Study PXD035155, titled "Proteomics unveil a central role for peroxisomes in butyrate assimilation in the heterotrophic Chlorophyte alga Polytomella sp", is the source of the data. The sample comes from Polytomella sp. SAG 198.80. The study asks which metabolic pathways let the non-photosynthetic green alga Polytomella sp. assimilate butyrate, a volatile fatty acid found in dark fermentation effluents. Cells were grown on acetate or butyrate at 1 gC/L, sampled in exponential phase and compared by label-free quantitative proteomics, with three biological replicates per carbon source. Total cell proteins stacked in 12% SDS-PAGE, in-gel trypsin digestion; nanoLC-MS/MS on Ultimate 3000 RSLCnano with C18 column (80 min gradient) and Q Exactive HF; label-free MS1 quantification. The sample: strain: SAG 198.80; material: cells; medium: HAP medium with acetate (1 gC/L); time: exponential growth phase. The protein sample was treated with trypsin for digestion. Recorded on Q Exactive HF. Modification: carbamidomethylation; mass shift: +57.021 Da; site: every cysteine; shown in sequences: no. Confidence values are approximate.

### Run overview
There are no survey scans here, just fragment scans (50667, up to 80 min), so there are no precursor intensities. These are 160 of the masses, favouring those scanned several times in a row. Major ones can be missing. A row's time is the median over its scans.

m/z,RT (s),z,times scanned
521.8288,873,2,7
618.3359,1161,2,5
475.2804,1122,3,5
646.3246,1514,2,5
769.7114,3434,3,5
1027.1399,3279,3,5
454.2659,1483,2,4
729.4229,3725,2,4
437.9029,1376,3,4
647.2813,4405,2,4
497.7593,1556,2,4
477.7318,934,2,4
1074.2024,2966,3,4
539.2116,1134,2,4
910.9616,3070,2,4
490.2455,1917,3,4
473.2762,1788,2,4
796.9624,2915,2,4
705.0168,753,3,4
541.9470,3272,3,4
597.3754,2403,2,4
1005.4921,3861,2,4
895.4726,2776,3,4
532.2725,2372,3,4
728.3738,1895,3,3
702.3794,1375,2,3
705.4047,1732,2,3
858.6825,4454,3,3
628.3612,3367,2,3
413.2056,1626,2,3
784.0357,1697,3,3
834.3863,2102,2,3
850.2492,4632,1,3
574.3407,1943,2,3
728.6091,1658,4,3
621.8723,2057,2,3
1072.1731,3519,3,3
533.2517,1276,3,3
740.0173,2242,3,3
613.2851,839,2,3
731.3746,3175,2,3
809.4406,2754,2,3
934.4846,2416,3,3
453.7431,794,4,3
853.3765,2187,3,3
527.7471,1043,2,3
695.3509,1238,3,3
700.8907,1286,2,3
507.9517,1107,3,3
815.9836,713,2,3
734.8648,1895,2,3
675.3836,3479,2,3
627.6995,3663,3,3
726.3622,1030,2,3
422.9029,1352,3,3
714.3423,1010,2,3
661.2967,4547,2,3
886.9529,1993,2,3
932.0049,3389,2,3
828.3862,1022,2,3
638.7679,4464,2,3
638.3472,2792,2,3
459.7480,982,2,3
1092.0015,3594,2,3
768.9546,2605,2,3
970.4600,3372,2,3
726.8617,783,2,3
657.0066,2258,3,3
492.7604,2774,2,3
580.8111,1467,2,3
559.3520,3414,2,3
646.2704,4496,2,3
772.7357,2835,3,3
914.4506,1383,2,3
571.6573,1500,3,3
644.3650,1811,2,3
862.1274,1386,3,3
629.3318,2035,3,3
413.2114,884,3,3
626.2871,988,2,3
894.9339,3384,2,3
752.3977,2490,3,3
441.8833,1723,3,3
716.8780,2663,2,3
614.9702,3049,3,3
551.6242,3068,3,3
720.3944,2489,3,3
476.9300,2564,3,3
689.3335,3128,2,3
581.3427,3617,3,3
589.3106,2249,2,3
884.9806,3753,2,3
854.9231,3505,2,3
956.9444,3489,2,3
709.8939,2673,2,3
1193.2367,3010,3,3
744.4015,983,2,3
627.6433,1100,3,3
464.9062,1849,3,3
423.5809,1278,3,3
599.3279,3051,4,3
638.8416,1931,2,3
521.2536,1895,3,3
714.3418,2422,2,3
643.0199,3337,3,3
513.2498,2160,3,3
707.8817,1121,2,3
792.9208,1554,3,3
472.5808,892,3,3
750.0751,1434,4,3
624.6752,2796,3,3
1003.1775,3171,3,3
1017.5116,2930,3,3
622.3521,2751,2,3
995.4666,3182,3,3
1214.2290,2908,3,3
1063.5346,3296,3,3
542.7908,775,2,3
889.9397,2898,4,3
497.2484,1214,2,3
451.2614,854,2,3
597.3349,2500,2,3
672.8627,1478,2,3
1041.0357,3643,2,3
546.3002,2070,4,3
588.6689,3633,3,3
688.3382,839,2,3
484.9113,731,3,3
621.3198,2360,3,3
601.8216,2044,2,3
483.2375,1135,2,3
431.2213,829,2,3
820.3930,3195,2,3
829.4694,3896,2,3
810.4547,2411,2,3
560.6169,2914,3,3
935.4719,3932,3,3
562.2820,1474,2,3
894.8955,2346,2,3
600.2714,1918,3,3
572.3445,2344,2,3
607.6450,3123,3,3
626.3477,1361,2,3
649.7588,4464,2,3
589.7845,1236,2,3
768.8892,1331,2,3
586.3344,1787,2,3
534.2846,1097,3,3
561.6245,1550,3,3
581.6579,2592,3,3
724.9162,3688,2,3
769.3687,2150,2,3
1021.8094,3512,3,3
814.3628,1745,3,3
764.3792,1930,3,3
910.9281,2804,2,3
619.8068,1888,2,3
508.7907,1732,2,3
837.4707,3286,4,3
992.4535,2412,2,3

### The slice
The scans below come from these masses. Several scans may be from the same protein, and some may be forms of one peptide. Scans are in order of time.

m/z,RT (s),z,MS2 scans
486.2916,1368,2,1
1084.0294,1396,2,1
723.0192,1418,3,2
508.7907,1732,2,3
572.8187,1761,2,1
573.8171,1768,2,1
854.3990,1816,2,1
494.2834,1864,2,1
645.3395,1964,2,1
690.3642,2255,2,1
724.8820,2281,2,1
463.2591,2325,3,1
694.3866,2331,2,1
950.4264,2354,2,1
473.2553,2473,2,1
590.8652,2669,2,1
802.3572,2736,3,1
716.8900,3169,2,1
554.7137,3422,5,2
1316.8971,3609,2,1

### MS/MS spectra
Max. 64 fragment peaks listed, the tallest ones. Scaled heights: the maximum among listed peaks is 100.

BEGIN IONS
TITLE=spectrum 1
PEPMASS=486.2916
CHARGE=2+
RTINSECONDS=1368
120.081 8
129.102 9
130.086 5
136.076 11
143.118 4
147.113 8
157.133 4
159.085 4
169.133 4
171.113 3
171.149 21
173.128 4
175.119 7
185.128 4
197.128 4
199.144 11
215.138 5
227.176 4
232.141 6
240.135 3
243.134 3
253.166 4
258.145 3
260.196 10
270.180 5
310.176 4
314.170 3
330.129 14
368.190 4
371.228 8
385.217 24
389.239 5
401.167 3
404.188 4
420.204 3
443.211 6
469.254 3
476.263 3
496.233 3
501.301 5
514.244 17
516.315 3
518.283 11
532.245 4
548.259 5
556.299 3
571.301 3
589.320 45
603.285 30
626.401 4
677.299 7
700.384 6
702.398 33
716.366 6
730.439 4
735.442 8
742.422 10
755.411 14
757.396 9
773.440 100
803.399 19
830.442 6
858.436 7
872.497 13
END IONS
Peptide call: VVAIAEELK - near certain
Source protein: Cyclic nucleotide-binding domain-containing protein (PPAR00522_LOCUS985, A0A7S0YDM1, Polytomella parva)
Ion assignments:
y7	773.440
y5	589.320
y6	702.398
a2	171.149
internal AEE	330.129
y8	872.497
y4	518.283
b2	199.144
y2	260.196
y1-H2O	129.102
y3-H2O	371.228
y1	147.113
internal IAEE	443.211
internal EL-CO	215.138
y1-NH3	130.086
b3	270.180
y3	389.239
internal VA-CO	143.118
internal AI	185.128
internal AI-CO	157.133
internal VA	171.113
y5-H2O	571.301
internal EL	243.134
internal IAE	314.170

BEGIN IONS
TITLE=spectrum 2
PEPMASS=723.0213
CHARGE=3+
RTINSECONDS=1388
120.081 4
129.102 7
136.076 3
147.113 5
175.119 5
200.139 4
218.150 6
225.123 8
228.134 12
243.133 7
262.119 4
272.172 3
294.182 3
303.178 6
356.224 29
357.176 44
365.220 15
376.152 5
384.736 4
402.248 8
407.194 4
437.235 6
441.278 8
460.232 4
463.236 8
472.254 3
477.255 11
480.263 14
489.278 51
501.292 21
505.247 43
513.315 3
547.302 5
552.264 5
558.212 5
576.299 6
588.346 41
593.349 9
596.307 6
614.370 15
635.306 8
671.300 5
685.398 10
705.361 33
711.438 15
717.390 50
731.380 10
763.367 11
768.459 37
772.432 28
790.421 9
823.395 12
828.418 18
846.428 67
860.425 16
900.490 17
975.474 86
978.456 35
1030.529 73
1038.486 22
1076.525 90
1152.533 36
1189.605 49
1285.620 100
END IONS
Peptide call: YKDIDAGSQLTEEEVSVAGR - near certain
Source protein: Lysine--tRNA ligase (PPAR00522_LOCUS17326, A0A7S0YMZ5, Polytomella parva)
Ion assignments:
y10	1076.525
y9	975.474
y8	846.428
y5	489.278
y7	717.390
y11	1189.605
internal IDAG	357.176
y6	588.346
b9	978.456
y8-H2O	828.418
internal VAG	228.134
b7	763.367
b5	635.306
y4	402.248
y3	303.178
y1	175.119
b3	407.194
y5-NH3	472.254
imm. Y	136.076

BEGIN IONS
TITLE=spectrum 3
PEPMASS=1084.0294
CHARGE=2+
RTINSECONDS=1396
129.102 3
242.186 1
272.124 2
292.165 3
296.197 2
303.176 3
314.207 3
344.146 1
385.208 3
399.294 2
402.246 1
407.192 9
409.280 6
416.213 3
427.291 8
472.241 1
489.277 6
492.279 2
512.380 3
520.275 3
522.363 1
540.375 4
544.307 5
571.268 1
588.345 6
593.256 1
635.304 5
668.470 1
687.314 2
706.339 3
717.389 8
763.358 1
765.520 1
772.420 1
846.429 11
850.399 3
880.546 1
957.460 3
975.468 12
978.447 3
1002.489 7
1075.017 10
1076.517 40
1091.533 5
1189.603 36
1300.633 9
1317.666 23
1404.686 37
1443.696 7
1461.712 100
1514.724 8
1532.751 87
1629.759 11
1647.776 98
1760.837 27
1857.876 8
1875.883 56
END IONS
Same neutral mass as scan 2, in a different charge state and at about the same time. Shared peaks include that scan's y4, y5, y6, y7, y8, y9, y10 and y11.
Peptide call: YKDIDAGSQLTEEEVSVAGR - near certain
Source protein: Lysine--tRNA ligase (PPAR00522_LOCUS17326, A0A7S0YMZ5, Polytomella parva)
Ion assignments:
y14	1461.712
y16	1647.776
y15	1532.751
y18	1875.883
y10	1076.517
y13	1404.686
y11	1189.603
y12	1317.666
y9	975.468
y16-H2O	1629.759
y8	846.429
parent-H2O++	1075.017
y12-NH3	1300.633
b3	407.192
y18-H2O	1857.876
y15-H2O	1514.724
y7	717.389
y14-H2O	1443.696
y19++	1002.489
y5	489.277
y6	588.345
b5	635.304
b10	1091.533
b2	292.165
b6	706.339
b9	978.447
y3	303.176
y9-H2O	957.460
b4	520.275
b8	850.399
a4	492.279
b7	763.358
internal KDID	472.241
internal DID	344.146
y4	402.246

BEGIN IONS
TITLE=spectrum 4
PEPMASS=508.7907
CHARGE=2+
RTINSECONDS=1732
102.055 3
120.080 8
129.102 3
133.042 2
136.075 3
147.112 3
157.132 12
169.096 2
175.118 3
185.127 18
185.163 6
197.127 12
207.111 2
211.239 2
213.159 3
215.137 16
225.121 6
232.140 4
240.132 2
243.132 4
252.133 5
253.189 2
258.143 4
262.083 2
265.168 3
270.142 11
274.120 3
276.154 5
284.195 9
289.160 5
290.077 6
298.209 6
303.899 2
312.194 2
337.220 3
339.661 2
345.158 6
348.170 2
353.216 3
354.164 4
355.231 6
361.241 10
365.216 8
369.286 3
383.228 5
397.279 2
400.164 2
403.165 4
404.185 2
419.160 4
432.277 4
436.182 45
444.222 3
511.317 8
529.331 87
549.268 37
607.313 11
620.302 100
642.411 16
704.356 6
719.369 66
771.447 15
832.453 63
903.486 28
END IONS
Peptide call: LALVALCEK - near certain
Source protein: Lysine--tRNA ligase (PPAR00522_LOCUS17326, A0A7S0YMZ5, Polytomella parva)
Ion assignments:
y5	620.302
y6	719.369
y7	832.453
y3	436.182
y4	549.268
y8	903.486
b2	185.127
a2	157.132
internal ALV	284.195
internal ALVA	355.231
b3	298.209
internal LV-CO	185.163
internal CE	290.077
internal ALC	345.158
y2	276.154
y2-H2O	258.143
y3-NH3	419.160
internal LC	274.120
y1	147.112
y1-H2O	129.102
a4	369.286
internal VALC	444.222
imm. E	102.055
internal LV	213.159
b4	397.279
imm. C(cam)	133.042
internal CE-CO	262.083

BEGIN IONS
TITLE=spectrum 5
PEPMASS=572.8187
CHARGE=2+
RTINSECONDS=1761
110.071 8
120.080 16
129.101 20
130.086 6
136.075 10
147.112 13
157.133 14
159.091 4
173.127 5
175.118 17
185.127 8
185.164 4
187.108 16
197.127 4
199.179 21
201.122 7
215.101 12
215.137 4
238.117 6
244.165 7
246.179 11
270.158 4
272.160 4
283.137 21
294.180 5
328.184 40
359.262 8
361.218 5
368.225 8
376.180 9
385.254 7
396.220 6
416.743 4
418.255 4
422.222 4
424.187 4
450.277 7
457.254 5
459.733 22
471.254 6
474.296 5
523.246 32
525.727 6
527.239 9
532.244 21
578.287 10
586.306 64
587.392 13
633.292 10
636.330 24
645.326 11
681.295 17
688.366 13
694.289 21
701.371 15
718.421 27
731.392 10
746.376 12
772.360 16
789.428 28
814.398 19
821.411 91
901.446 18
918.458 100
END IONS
Peptide call: LIPGQIFNDK - very likely
Source protein: Cyclic nucleotide-binding domain-containing protein (PPAR00522_LOCUS985, A0A7S0YDM1, Polytomella parva)
Ion assignments:
y8	918.458
y7	821.411
y4	523.246
y5	636.330
y8++	459.733
internal PGQ	283.137
a2	199.179
y1-H2O	129.101
imm. F	120.080
y1	147.112
y6-H2O	746.376
y3	376.180
internal IPGQ	396.220
y1-NH3	130.086

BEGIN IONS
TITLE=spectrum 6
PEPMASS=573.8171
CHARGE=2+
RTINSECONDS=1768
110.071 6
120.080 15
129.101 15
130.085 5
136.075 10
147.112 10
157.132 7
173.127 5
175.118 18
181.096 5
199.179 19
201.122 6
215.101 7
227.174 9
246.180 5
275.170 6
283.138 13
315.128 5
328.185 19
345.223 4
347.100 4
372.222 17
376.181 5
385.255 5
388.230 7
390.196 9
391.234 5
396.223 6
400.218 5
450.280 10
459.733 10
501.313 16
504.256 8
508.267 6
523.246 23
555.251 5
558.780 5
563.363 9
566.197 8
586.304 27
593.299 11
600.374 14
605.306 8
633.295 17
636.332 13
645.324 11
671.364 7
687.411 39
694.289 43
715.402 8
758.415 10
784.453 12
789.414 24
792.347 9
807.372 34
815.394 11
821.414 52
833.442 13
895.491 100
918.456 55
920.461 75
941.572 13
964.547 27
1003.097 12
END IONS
Peptide call: LIPGQIFNDK via the M+2 peak - near certain
Source protein: Cyclic nucleotide-binding domain-containing protein (PPAR00522_LOCUS985, A0A7S0YDM1, Polytomella parva)
Ion assignments:
y8	918.456
y7	821.414
y4	523.246
a2	199.179
y1-H2O	129.101
imm. F	120.080
internal PGQ	283.138
y5	636.332
y1	147.112
y8++	459.733
b2	227.174
internal IPGQ	396.223
y3	376.181
y1-NH3	130.085

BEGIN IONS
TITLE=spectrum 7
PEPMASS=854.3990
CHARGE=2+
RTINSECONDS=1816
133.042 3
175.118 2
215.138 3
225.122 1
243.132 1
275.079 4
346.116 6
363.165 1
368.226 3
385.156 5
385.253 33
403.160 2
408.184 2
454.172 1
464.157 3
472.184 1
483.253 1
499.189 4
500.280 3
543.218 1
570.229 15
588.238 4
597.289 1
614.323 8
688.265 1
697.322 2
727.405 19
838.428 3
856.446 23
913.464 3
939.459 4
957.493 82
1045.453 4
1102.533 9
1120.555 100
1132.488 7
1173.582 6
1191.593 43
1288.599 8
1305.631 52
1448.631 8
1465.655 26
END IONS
Peptide call: ELCNAYTELNDPIR - near certain
Source protein: Lysine--tRNA ligase (PPAR00522_LOCUS17326, A0A7S0YMZ5, Polytomella parva)
Ion assignments:
y9	1120.555
y8	957.493
y11	1305.631
y10	1191.593
y3	385.253
y12	1465.655
y7	856.446
y6	727.405
b5-H2O	570.229
y12-NH3	1448.631
y5	614.323
y11-NH3	1288.599
y10-H2O	1173.582
internal CNA	346.116
internal CN	275.079
b4-H2O	499.189
b5	588.238
a2	215.138
y7-H2O	838.428
y3-NH3	368.226
y4	500.280
imm. C(cam)	133.042
b3	403.160
y1	175.118
b2-H2O	225.122
y5-NH3	597.289
b2	243.132
y4-NH3	483.253

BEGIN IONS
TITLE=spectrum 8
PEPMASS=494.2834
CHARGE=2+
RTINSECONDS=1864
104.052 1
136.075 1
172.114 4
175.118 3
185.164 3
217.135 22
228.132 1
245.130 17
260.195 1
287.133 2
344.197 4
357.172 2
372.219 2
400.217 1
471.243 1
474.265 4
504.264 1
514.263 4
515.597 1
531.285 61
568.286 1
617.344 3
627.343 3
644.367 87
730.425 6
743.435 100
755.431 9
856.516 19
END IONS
Peptide call: MLVIGGLER - near certain
Source protein: Lysine--tRNA ligase (PPAR00522_LOCUS17326, A0A7S0YMZ5, Polytomella parva)
Ion assignments:
y7	743.435
y6	644.367
y5	531.285
a2	217.135
y8	856.516
b2	245.130
b3	344.197
y4	474.265
y5-NH3	514.263
y1	175.118
y6-NH3	627.343
y7++	372.219
internal GGLE	357.172
y2-NH3	287.133
imm. M	104.052
y3-NH3	400.217
internal IGG	228.132

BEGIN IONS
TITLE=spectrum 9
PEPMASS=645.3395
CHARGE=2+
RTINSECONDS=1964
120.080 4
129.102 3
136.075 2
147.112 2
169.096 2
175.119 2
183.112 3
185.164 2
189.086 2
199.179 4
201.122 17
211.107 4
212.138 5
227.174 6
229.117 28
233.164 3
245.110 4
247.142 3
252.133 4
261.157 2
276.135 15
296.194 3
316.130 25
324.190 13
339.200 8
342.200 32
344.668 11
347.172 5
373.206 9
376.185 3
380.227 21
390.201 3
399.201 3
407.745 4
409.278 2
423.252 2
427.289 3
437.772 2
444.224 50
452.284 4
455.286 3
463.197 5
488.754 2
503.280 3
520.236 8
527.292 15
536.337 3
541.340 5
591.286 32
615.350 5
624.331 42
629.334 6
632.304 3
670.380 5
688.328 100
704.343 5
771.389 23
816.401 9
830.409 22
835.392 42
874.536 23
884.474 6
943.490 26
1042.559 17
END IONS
Peptide call: EVLLFPAM[+15.9949]KPE - near certain
Source protein: Lysine--tRNA ligase (PPAR00522_LOCUS17326, A0A7S0YMZ5, Polytomella parva)
Ion assignments:
y6	688.328
internal PAM[+15.9949]K	444.224
y7	835.392
y6-CH4SO	624.331
y5	591.286
b3	342.200
b2	229.117
internal PAM[+15.9949]	316.130
a2	201.122
internal M[+15.9949]K	276.135
b3-H2O	324.190
y6++	344.668
y3	373.206
y4	520.236
internal LL	227.174
internal FPAM[+15.9949]	463.197
internal AM[+15.9949]K	347.172
y2	245.110
imm. F	120.080
internal LL-CO	199.179
b2-H2O	211.107
internal LF-CO	233.164
b4	455.286
a4	427.289
internal LF	261.157
internal PA	169.096

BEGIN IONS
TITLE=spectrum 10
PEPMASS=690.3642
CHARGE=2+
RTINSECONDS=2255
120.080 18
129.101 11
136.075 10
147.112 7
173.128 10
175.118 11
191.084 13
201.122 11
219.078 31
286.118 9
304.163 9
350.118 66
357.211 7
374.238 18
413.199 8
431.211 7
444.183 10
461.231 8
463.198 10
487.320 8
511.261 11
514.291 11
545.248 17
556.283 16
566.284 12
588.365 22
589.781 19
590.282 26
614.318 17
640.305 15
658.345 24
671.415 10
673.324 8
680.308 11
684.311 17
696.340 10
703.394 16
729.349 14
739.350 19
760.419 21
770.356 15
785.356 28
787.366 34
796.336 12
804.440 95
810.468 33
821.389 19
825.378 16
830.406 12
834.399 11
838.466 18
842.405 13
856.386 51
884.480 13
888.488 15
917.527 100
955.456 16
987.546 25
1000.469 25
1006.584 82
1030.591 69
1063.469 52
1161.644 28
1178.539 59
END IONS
Peptide call: M[+15.9949]AMLLTDTINIK - near certain
Source protein: Lysine--tRNA ligase (PPAR00522_LOCUS17326, A0A7S0YMZ5, Polytomella parva)
Ion assignments:
y8	917.527
y7	804.440
b3	350.118
b2	219.078
y10	1161.644
y5	588.365
y3	374.238
y6	703.394
a2	191.084
y1-H2O	129.101
b4	463.198
b3-CH4SO	286.118
y4	487.320
y1	147.112
y3-NH3	357.211
internal LTDT	431.211

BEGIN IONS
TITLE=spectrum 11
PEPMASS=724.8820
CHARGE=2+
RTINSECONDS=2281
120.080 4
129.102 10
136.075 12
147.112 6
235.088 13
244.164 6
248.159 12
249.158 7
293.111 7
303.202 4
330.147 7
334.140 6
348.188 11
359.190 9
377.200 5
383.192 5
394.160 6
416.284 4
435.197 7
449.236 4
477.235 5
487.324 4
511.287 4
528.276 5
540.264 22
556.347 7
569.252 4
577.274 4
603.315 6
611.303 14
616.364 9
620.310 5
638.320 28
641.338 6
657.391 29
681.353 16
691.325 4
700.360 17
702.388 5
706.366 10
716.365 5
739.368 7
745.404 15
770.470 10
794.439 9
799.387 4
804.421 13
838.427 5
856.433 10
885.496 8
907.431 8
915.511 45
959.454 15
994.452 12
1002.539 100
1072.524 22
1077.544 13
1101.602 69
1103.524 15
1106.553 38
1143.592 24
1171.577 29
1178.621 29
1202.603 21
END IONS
Peptide call: ISM[+15.9949]VSGLEEALGVK - near certain
Source protein: Lysine--tRNA ligase (PPAR00522_LOCUS17326, A0A7S0YMZ5, Polytomella parva)
Ion assignments:
y10	1002.539
y11	1101.602
y9	915.511
y7	745.404
y1-H2O	129.102
y6	616.364
b3-H2O	330.147
internal SM[+15.9949]V	334.140
y1	147.112
parent-NH3++	716.365
y4	416.284
y5	487.324
y3	303.202

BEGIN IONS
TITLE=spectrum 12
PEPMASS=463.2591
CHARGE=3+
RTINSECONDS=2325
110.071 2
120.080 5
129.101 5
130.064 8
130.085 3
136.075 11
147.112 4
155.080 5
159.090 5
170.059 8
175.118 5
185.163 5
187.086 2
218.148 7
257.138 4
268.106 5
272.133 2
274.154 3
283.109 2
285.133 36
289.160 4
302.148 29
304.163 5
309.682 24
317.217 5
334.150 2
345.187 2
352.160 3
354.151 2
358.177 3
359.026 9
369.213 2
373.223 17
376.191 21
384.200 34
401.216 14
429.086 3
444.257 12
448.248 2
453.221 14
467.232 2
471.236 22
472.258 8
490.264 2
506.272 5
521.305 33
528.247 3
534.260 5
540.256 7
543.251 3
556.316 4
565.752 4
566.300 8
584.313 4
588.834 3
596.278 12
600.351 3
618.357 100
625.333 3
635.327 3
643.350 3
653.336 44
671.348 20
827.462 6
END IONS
Peptide call: FHVSISVPGFVAK - near certain
Source protein: Lysine--tRNA ligase (PPAR00522_LOCUS17326, A0A7S0YMZ5, Polytomella parva)
Ion assignments:
y6	618.357
b6-H2O	653.336
b2	285.133
b3	384.200
y5	521.305
internal PGF	302.148
y6++	309.682
b4	471.236
b6	671.348
internal VPGF	401.216
b4-H2O	453.221
b5-H2O	566.300
y2	218.148
internal PG	155.080
y3	317.217
y1-H2O	129.101
internal GFV	304.163
imm. F	120.080
a2	257.138
y1	147.112
b5	584.313
a6	643.350
y1-NH3	130.085
imm. H	110.071

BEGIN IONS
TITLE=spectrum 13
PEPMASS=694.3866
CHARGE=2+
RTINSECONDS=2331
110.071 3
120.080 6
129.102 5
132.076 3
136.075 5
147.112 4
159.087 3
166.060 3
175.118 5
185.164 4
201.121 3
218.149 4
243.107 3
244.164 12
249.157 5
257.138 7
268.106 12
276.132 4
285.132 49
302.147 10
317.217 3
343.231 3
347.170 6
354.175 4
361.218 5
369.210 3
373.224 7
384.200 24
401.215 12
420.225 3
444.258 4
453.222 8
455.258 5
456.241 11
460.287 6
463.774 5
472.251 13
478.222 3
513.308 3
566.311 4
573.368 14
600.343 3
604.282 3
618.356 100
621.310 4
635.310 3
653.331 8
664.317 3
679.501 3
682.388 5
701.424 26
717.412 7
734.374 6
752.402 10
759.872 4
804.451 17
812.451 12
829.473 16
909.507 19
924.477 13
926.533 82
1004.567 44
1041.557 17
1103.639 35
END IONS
The same neutral mass as scan 12, in a different charge state and at about the same time. The peaks in common include scan 12's b2, b3, y1, y2, y3 and y6.
Peptide call: FHVSISVPGFVAK - near certain
Source protein: Lysine--tRNA ligase (PPAR00522_LOCUS17326, A0A7S0YMZ5, Polytomella parva)
Ion assignments:
y6	618.356
b2	285.132
y10	1004.567
y11	1103.639
b3	384.200
y8	804.451
internal PGFVA	472.251
internal VPGF	401.215
b7-H2O	752.402
internal PGF	302.147
b4-H2O	453.222
b6-H2O	653.331
a2	257.138
imm. F	120.080
y1-H2O	129.102
y1	147.112
y2	218.149
imm. H	110.071
y3	317.217
y2-NH3	201.121

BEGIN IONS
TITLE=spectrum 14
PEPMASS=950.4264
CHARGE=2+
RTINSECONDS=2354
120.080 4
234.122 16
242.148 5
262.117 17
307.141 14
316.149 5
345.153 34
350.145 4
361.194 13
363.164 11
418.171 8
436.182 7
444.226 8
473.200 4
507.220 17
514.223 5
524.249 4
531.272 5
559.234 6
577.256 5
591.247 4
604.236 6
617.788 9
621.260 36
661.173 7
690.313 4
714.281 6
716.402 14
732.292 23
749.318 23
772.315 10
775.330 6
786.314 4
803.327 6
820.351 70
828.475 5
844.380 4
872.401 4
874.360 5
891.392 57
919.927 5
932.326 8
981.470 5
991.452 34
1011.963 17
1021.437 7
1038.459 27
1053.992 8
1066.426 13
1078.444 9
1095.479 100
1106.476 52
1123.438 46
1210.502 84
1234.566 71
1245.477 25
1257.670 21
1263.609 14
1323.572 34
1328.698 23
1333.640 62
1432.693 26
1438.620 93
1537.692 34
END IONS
Peptide call: NFTVDLDGFAAQNAECK - near certain
Source protein: Lysine--tRNA ligase (PPAR00522_LOCUS17326, A0A7S0YMZ5, Polytomella parva)
Ion assignments:
y10	1095.479
y13	1438.620
y11	1210.502
y7	820.351
y8	891.392
y5	621.260
b3-H2O	345.153
y14	1537.692
b9-H2O	991.452
y9	1038.459
y6	749.318
y6-NH3	732.292
b2	262.117
y4	507.220
a2	234.122
y2	307.141
b3	363.164
y10-NH3	1078.444
y3-H2O	418.171
y3	436.182
y9-NH3	1021.437
y5-NH3	604.236
y7-NH3	803.327
internal TVD	316.149
y8-NH3	874.360
b5	577.256
b8-H2O	844.380
imm. F	120.080

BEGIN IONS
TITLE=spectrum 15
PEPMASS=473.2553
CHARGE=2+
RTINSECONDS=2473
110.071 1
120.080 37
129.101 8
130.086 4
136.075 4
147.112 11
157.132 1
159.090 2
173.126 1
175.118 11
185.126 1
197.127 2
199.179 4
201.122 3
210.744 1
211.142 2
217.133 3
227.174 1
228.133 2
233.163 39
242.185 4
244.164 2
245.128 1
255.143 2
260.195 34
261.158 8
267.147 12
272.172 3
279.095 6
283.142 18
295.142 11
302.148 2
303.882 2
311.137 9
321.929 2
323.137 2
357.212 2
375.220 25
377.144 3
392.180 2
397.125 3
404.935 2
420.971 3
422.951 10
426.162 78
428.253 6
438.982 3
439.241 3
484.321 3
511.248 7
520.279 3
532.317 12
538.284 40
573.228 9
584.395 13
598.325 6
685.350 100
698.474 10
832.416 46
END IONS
Peptide call: LFFYDLK - near certain
Source protein: Lysine--tRNA ligase (PPAR00522_LOCUS17326, A0A7S0YMZ5, Polytomella parva)
Ion assignments:
y5	685.350
internal FYD	426.162
y6	832.416
y4	538.284
a2	233.163
imm. F	120.080
y2	260.195
y3	375.220
internal FY-CO	283.142
internal FF-CO	267.147
internal FF	295.142
y1	147.112
internal FY	311.137
internal FFYD	573.228
b2	261.158
y1-H2O	129.101
internal YD	279.095
y2-H2O	242.185
imm. Y	136.075
y1-NH3	130.086
y3-H2O	357.212
internal YDL	392.180

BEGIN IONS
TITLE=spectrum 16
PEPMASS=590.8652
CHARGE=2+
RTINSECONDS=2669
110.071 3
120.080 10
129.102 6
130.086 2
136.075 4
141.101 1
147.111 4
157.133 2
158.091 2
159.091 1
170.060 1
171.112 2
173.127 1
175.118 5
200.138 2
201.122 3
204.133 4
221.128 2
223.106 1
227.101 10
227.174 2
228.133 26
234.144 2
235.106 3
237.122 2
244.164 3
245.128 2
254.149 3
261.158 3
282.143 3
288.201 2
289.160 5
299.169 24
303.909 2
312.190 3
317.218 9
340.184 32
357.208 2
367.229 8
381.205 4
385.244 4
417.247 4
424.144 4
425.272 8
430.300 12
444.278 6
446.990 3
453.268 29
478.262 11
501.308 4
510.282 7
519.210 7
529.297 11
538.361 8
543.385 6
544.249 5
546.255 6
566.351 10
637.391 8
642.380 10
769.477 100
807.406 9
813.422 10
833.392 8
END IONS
Peptide call: LNALPEIILGK - near certain
Source protein: CRM domain-containing protein (PPAR00522_LOCUS16781, A0A7S0V9B6, Polytomella parva)
Ion assignments:
y7	769.477
internal LPE	340.184
internal LPEI	453.268
b2	228.133
b3	299.169
y4	430.300
internal PEIIL	566.351
y3	317.218
y5	543.385
y1-H2O	129.102
y1	147.111
y2	204.133
y7++	385.244
b3-NH3	282.143
y1-NH3	130.086
a2	200.138

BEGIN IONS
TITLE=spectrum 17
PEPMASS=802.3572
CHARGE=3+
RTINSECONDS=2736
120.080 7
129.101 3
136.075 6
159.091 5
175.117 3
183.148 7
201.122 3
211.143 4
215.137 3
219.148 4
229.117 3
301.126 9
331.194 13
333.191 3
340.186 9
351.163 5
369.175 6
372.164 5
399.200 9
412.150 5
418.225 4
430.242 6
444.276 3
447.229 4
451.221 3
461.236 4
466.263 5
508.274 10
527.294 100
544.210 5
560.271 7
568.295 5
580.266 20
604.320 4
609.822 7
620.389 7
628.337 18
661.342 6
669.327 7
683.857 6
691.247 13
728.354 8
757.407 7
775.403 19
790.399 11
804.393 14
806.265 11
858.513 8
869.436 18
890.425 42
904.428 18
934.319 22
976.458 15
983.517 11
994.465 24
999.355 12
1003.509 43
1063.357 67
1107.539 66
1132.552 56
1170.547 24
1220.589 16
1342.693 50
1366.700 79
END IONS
Peptide call: YHAN[+0.9840]GM[+15.9949]DQEPIEIDFTPPWK - very likely
Source protein: Lysine--tRNA ligase (PPAR00522_LOCUS17326, A0A7S0YMZ5, Polytomella parva)
Ion assignments:
y4	527.294
b9	1063.357
y9	1132.552
y11	1342.693
y8	1003.509
y7	890.425
b8	934.319
y6	775.403
y5	628.337
b6	691.247
b7	806.265
b2	301.126
imm. F	120.080
internal PI-CO	183.148
y6-H2O	757.407
y3	430.242
imm. Y	136.075
b5	544.210
imm. W	159.091
internal PIEID	568.295
b3	372.164
internal PI	211.143
y1-H2O	129.101
y2	333.191
internal ID	229.117
internal ID-CO	201.122

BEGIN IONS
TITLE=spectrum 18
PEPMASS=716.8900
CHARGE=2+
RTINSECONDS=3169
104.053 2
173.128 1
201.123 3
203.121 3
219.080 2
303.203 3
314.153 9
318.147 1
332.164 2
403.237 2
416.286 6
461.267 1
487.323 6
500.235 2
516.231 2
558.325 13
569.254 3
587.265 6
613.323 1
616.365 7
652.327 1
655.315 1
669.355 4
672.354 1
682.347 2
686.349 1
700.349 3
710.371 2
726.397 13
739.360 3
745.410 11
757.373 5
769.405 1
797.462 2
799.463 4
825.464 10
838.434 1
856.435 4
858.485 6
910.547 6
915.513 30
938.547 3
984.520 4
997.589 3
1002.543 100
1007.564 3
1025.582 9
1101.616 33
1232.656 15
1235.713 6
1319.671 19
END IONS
Compared with scan 11, the neutral mass is about 15.98 Da lighter. The peaks in common include that scan's y3, y4, y5, y6, y7, y9, y10 and y11.
Peptide call: ISMVSGLEEALGVK - near certain
Source protein: Lysine--tRNA ligase (PPAR00522_LOCUS17326, A0A7S0YMZ5, Polytomella parva)
Ion assignments:
y10	1002.543
y11	1101.616
y9	915.513
y13	1319.671
y12	1232.656
y7	745.410
b3-H2O	314.153
y6	616.365
y5	487.323
y8	858.485
y4	416.286
y3	303.203
b2	201.123
imm. M	104.053
b3	332.164
internal SM	219.080
internal SMV	318.147
a2	173.128

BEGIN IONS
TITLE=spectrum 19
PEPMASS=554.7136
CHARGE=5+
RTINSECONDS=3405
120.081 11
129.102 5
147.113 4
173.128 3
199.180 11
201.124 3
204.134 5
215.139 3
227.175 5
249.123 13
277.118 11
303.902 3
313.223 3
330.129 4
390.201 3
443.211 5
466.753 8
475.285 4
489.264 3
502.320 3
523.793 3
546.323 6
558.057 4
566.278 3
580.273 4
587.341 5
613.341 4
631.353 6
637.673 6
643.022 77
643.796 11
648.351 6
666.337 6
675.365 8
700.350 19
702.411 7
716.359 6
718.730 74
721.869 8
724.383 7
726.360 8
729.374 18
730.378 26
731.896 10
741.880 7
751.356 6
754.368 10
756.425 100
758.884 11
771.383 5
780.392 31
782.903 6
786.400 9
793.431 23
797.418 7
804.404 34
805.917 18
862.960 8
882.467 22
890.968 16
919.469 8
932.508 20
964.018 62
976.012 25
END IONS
Peptide call: not identified

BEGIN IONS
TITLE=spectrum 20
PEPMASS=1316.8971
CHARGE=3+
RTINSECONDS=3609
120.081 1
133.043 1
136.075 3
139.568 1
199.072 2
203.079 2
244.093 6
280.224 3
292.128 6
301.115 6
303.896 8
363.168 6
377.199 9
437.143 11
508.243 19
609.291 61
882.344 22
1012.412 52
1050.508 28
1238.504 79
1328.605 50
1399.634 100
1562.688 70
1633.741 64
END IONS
Peptide call: NEGIDMTHNPEFTTCEFYQAYADYNDLVTMTEK via the M+1 peak - very likely
Source protein: Lysine--tRNA ligase (PPAR00522_LOCUS17326, A0A7S0YMZ5, Polytomella parva)
Ion assignments:
y12	1399.634
b11	1238.504
y13	1562.688
y14	1633.741
y5	609.291
b9	1012.412
y11	1328.605
y9	1050.508
y4	508.243
y3	377.199
b3	301.115
internal YQA	363.168
b2	244.093
internal YQ	292.128
imm. Y	136.075
imm. F	120.081
imm. C(cam)	133.043

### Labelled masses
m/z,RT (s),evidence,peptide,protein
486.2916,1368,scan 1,VVAIAEELK,Cyclic nucleotide-binding domain-containing protein (A0A7S0YDM1)
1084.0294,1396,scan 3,YKDIDAGSQLTEEEVSVAGR,Lysine--tRNA ligase (A0A7S0YMZ5)
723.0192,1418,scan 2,YKDIDAGSQLTEEEVSVAGR,Lysine--tRNA ligase (A0A7S0YMZ5)
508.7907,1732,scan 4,LALVALCEK,Lysine--tRNA ligase (A0A7S0YMZ5)
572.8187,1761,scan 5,LIPGQIFNDK,Cyclic nucleotide-binding domain-containing protein (A0A7S0YDM1)
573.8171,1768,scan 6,LIPGQIFNDK via the M+2 peak,Cyclic nucleotide-binding domain-containing protein (A0A7S0YDM1)
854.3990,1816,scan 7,ELCNAYTELNDPIR,Lysine--tRNA ligase (A0A7S0YMZ5)
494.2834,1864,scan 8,MLVIGGLER,Lysine--tRNA ligase (A0A7S0YMZ5)
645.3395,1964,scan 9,EVLLFPAM[+15.9949]KPE,Lysine--tRNA ligase (A0A7S0YMZ5)
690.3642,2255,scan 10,M[+15.9949]AMLLTDTINIK,Lysine--tRNA ligase (A0A7S0YMZ5)
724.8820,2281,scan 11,ISM[+15.9949]VSGLEEALGVK,Lysine--tRNA ligase (A0A7S0YMZ5)
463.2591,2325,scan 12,FHVSISVPGFVAK,Lysine--tRNA ligase (A0A7S0YMZ5)
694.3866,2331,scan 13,FHVSISVPGFVAK,Lysine--tRNA ligase (A0A7S0YMZ5)
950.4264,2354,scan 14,NFTVDLDGFAAQNAECK,Lysine--tRNA ligase (A0A7S0YMZ5)
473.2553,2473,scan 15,LFFYDLK,Lysine--tRNA ligase (A0A7S0YMZ5)
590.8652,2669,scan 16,LNALPEIILGK,CRM domain-containing protein (A0A7S0V9B6)
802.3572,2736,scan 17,YHAN[+0.9840]GM[+15.9949]DQEPIEIDFTPPWK,Lysine--tRNA ligase (A0A7S0YMZ5)
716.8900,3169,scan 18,ISMVSGLEEALGVK,Lysine--tRNA ligase (A0A7S0YMZ5)
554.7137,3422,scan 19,not assigned,-
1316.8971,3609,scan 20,NEGIDMTHNPEFTTCEFYQAYADYNDLVTMTEK via the M+1 peak,Lysine--tRNA ligase (A0A7S0YMZ5)

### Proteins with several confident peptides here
- Scans 1, 5 and 6: 2 peptides of Cyclic nucleotide-binding domain-containing protein (PPAR00522_LOCUS985, A0A7S0YDM1, Polytomella parva). These scans cover residues 569-577 and 715-724 of its 780 residues.
- Scans 2, 3, 4, 7, 8, 9, 10, 11, 12, 13, 14, 15, 17, 18 and 20: 12 peptides of Lysine--tRNA ligase (PPAR00522_LOCUS17326, A0A7S0YMZ5, Polytomella parva). These scans cover residues 157-189, 200-206, 220-236, 365-373, 383-415, 432-451, 453-466, 478-486, 551-564 and 611-633 of its 633 residues.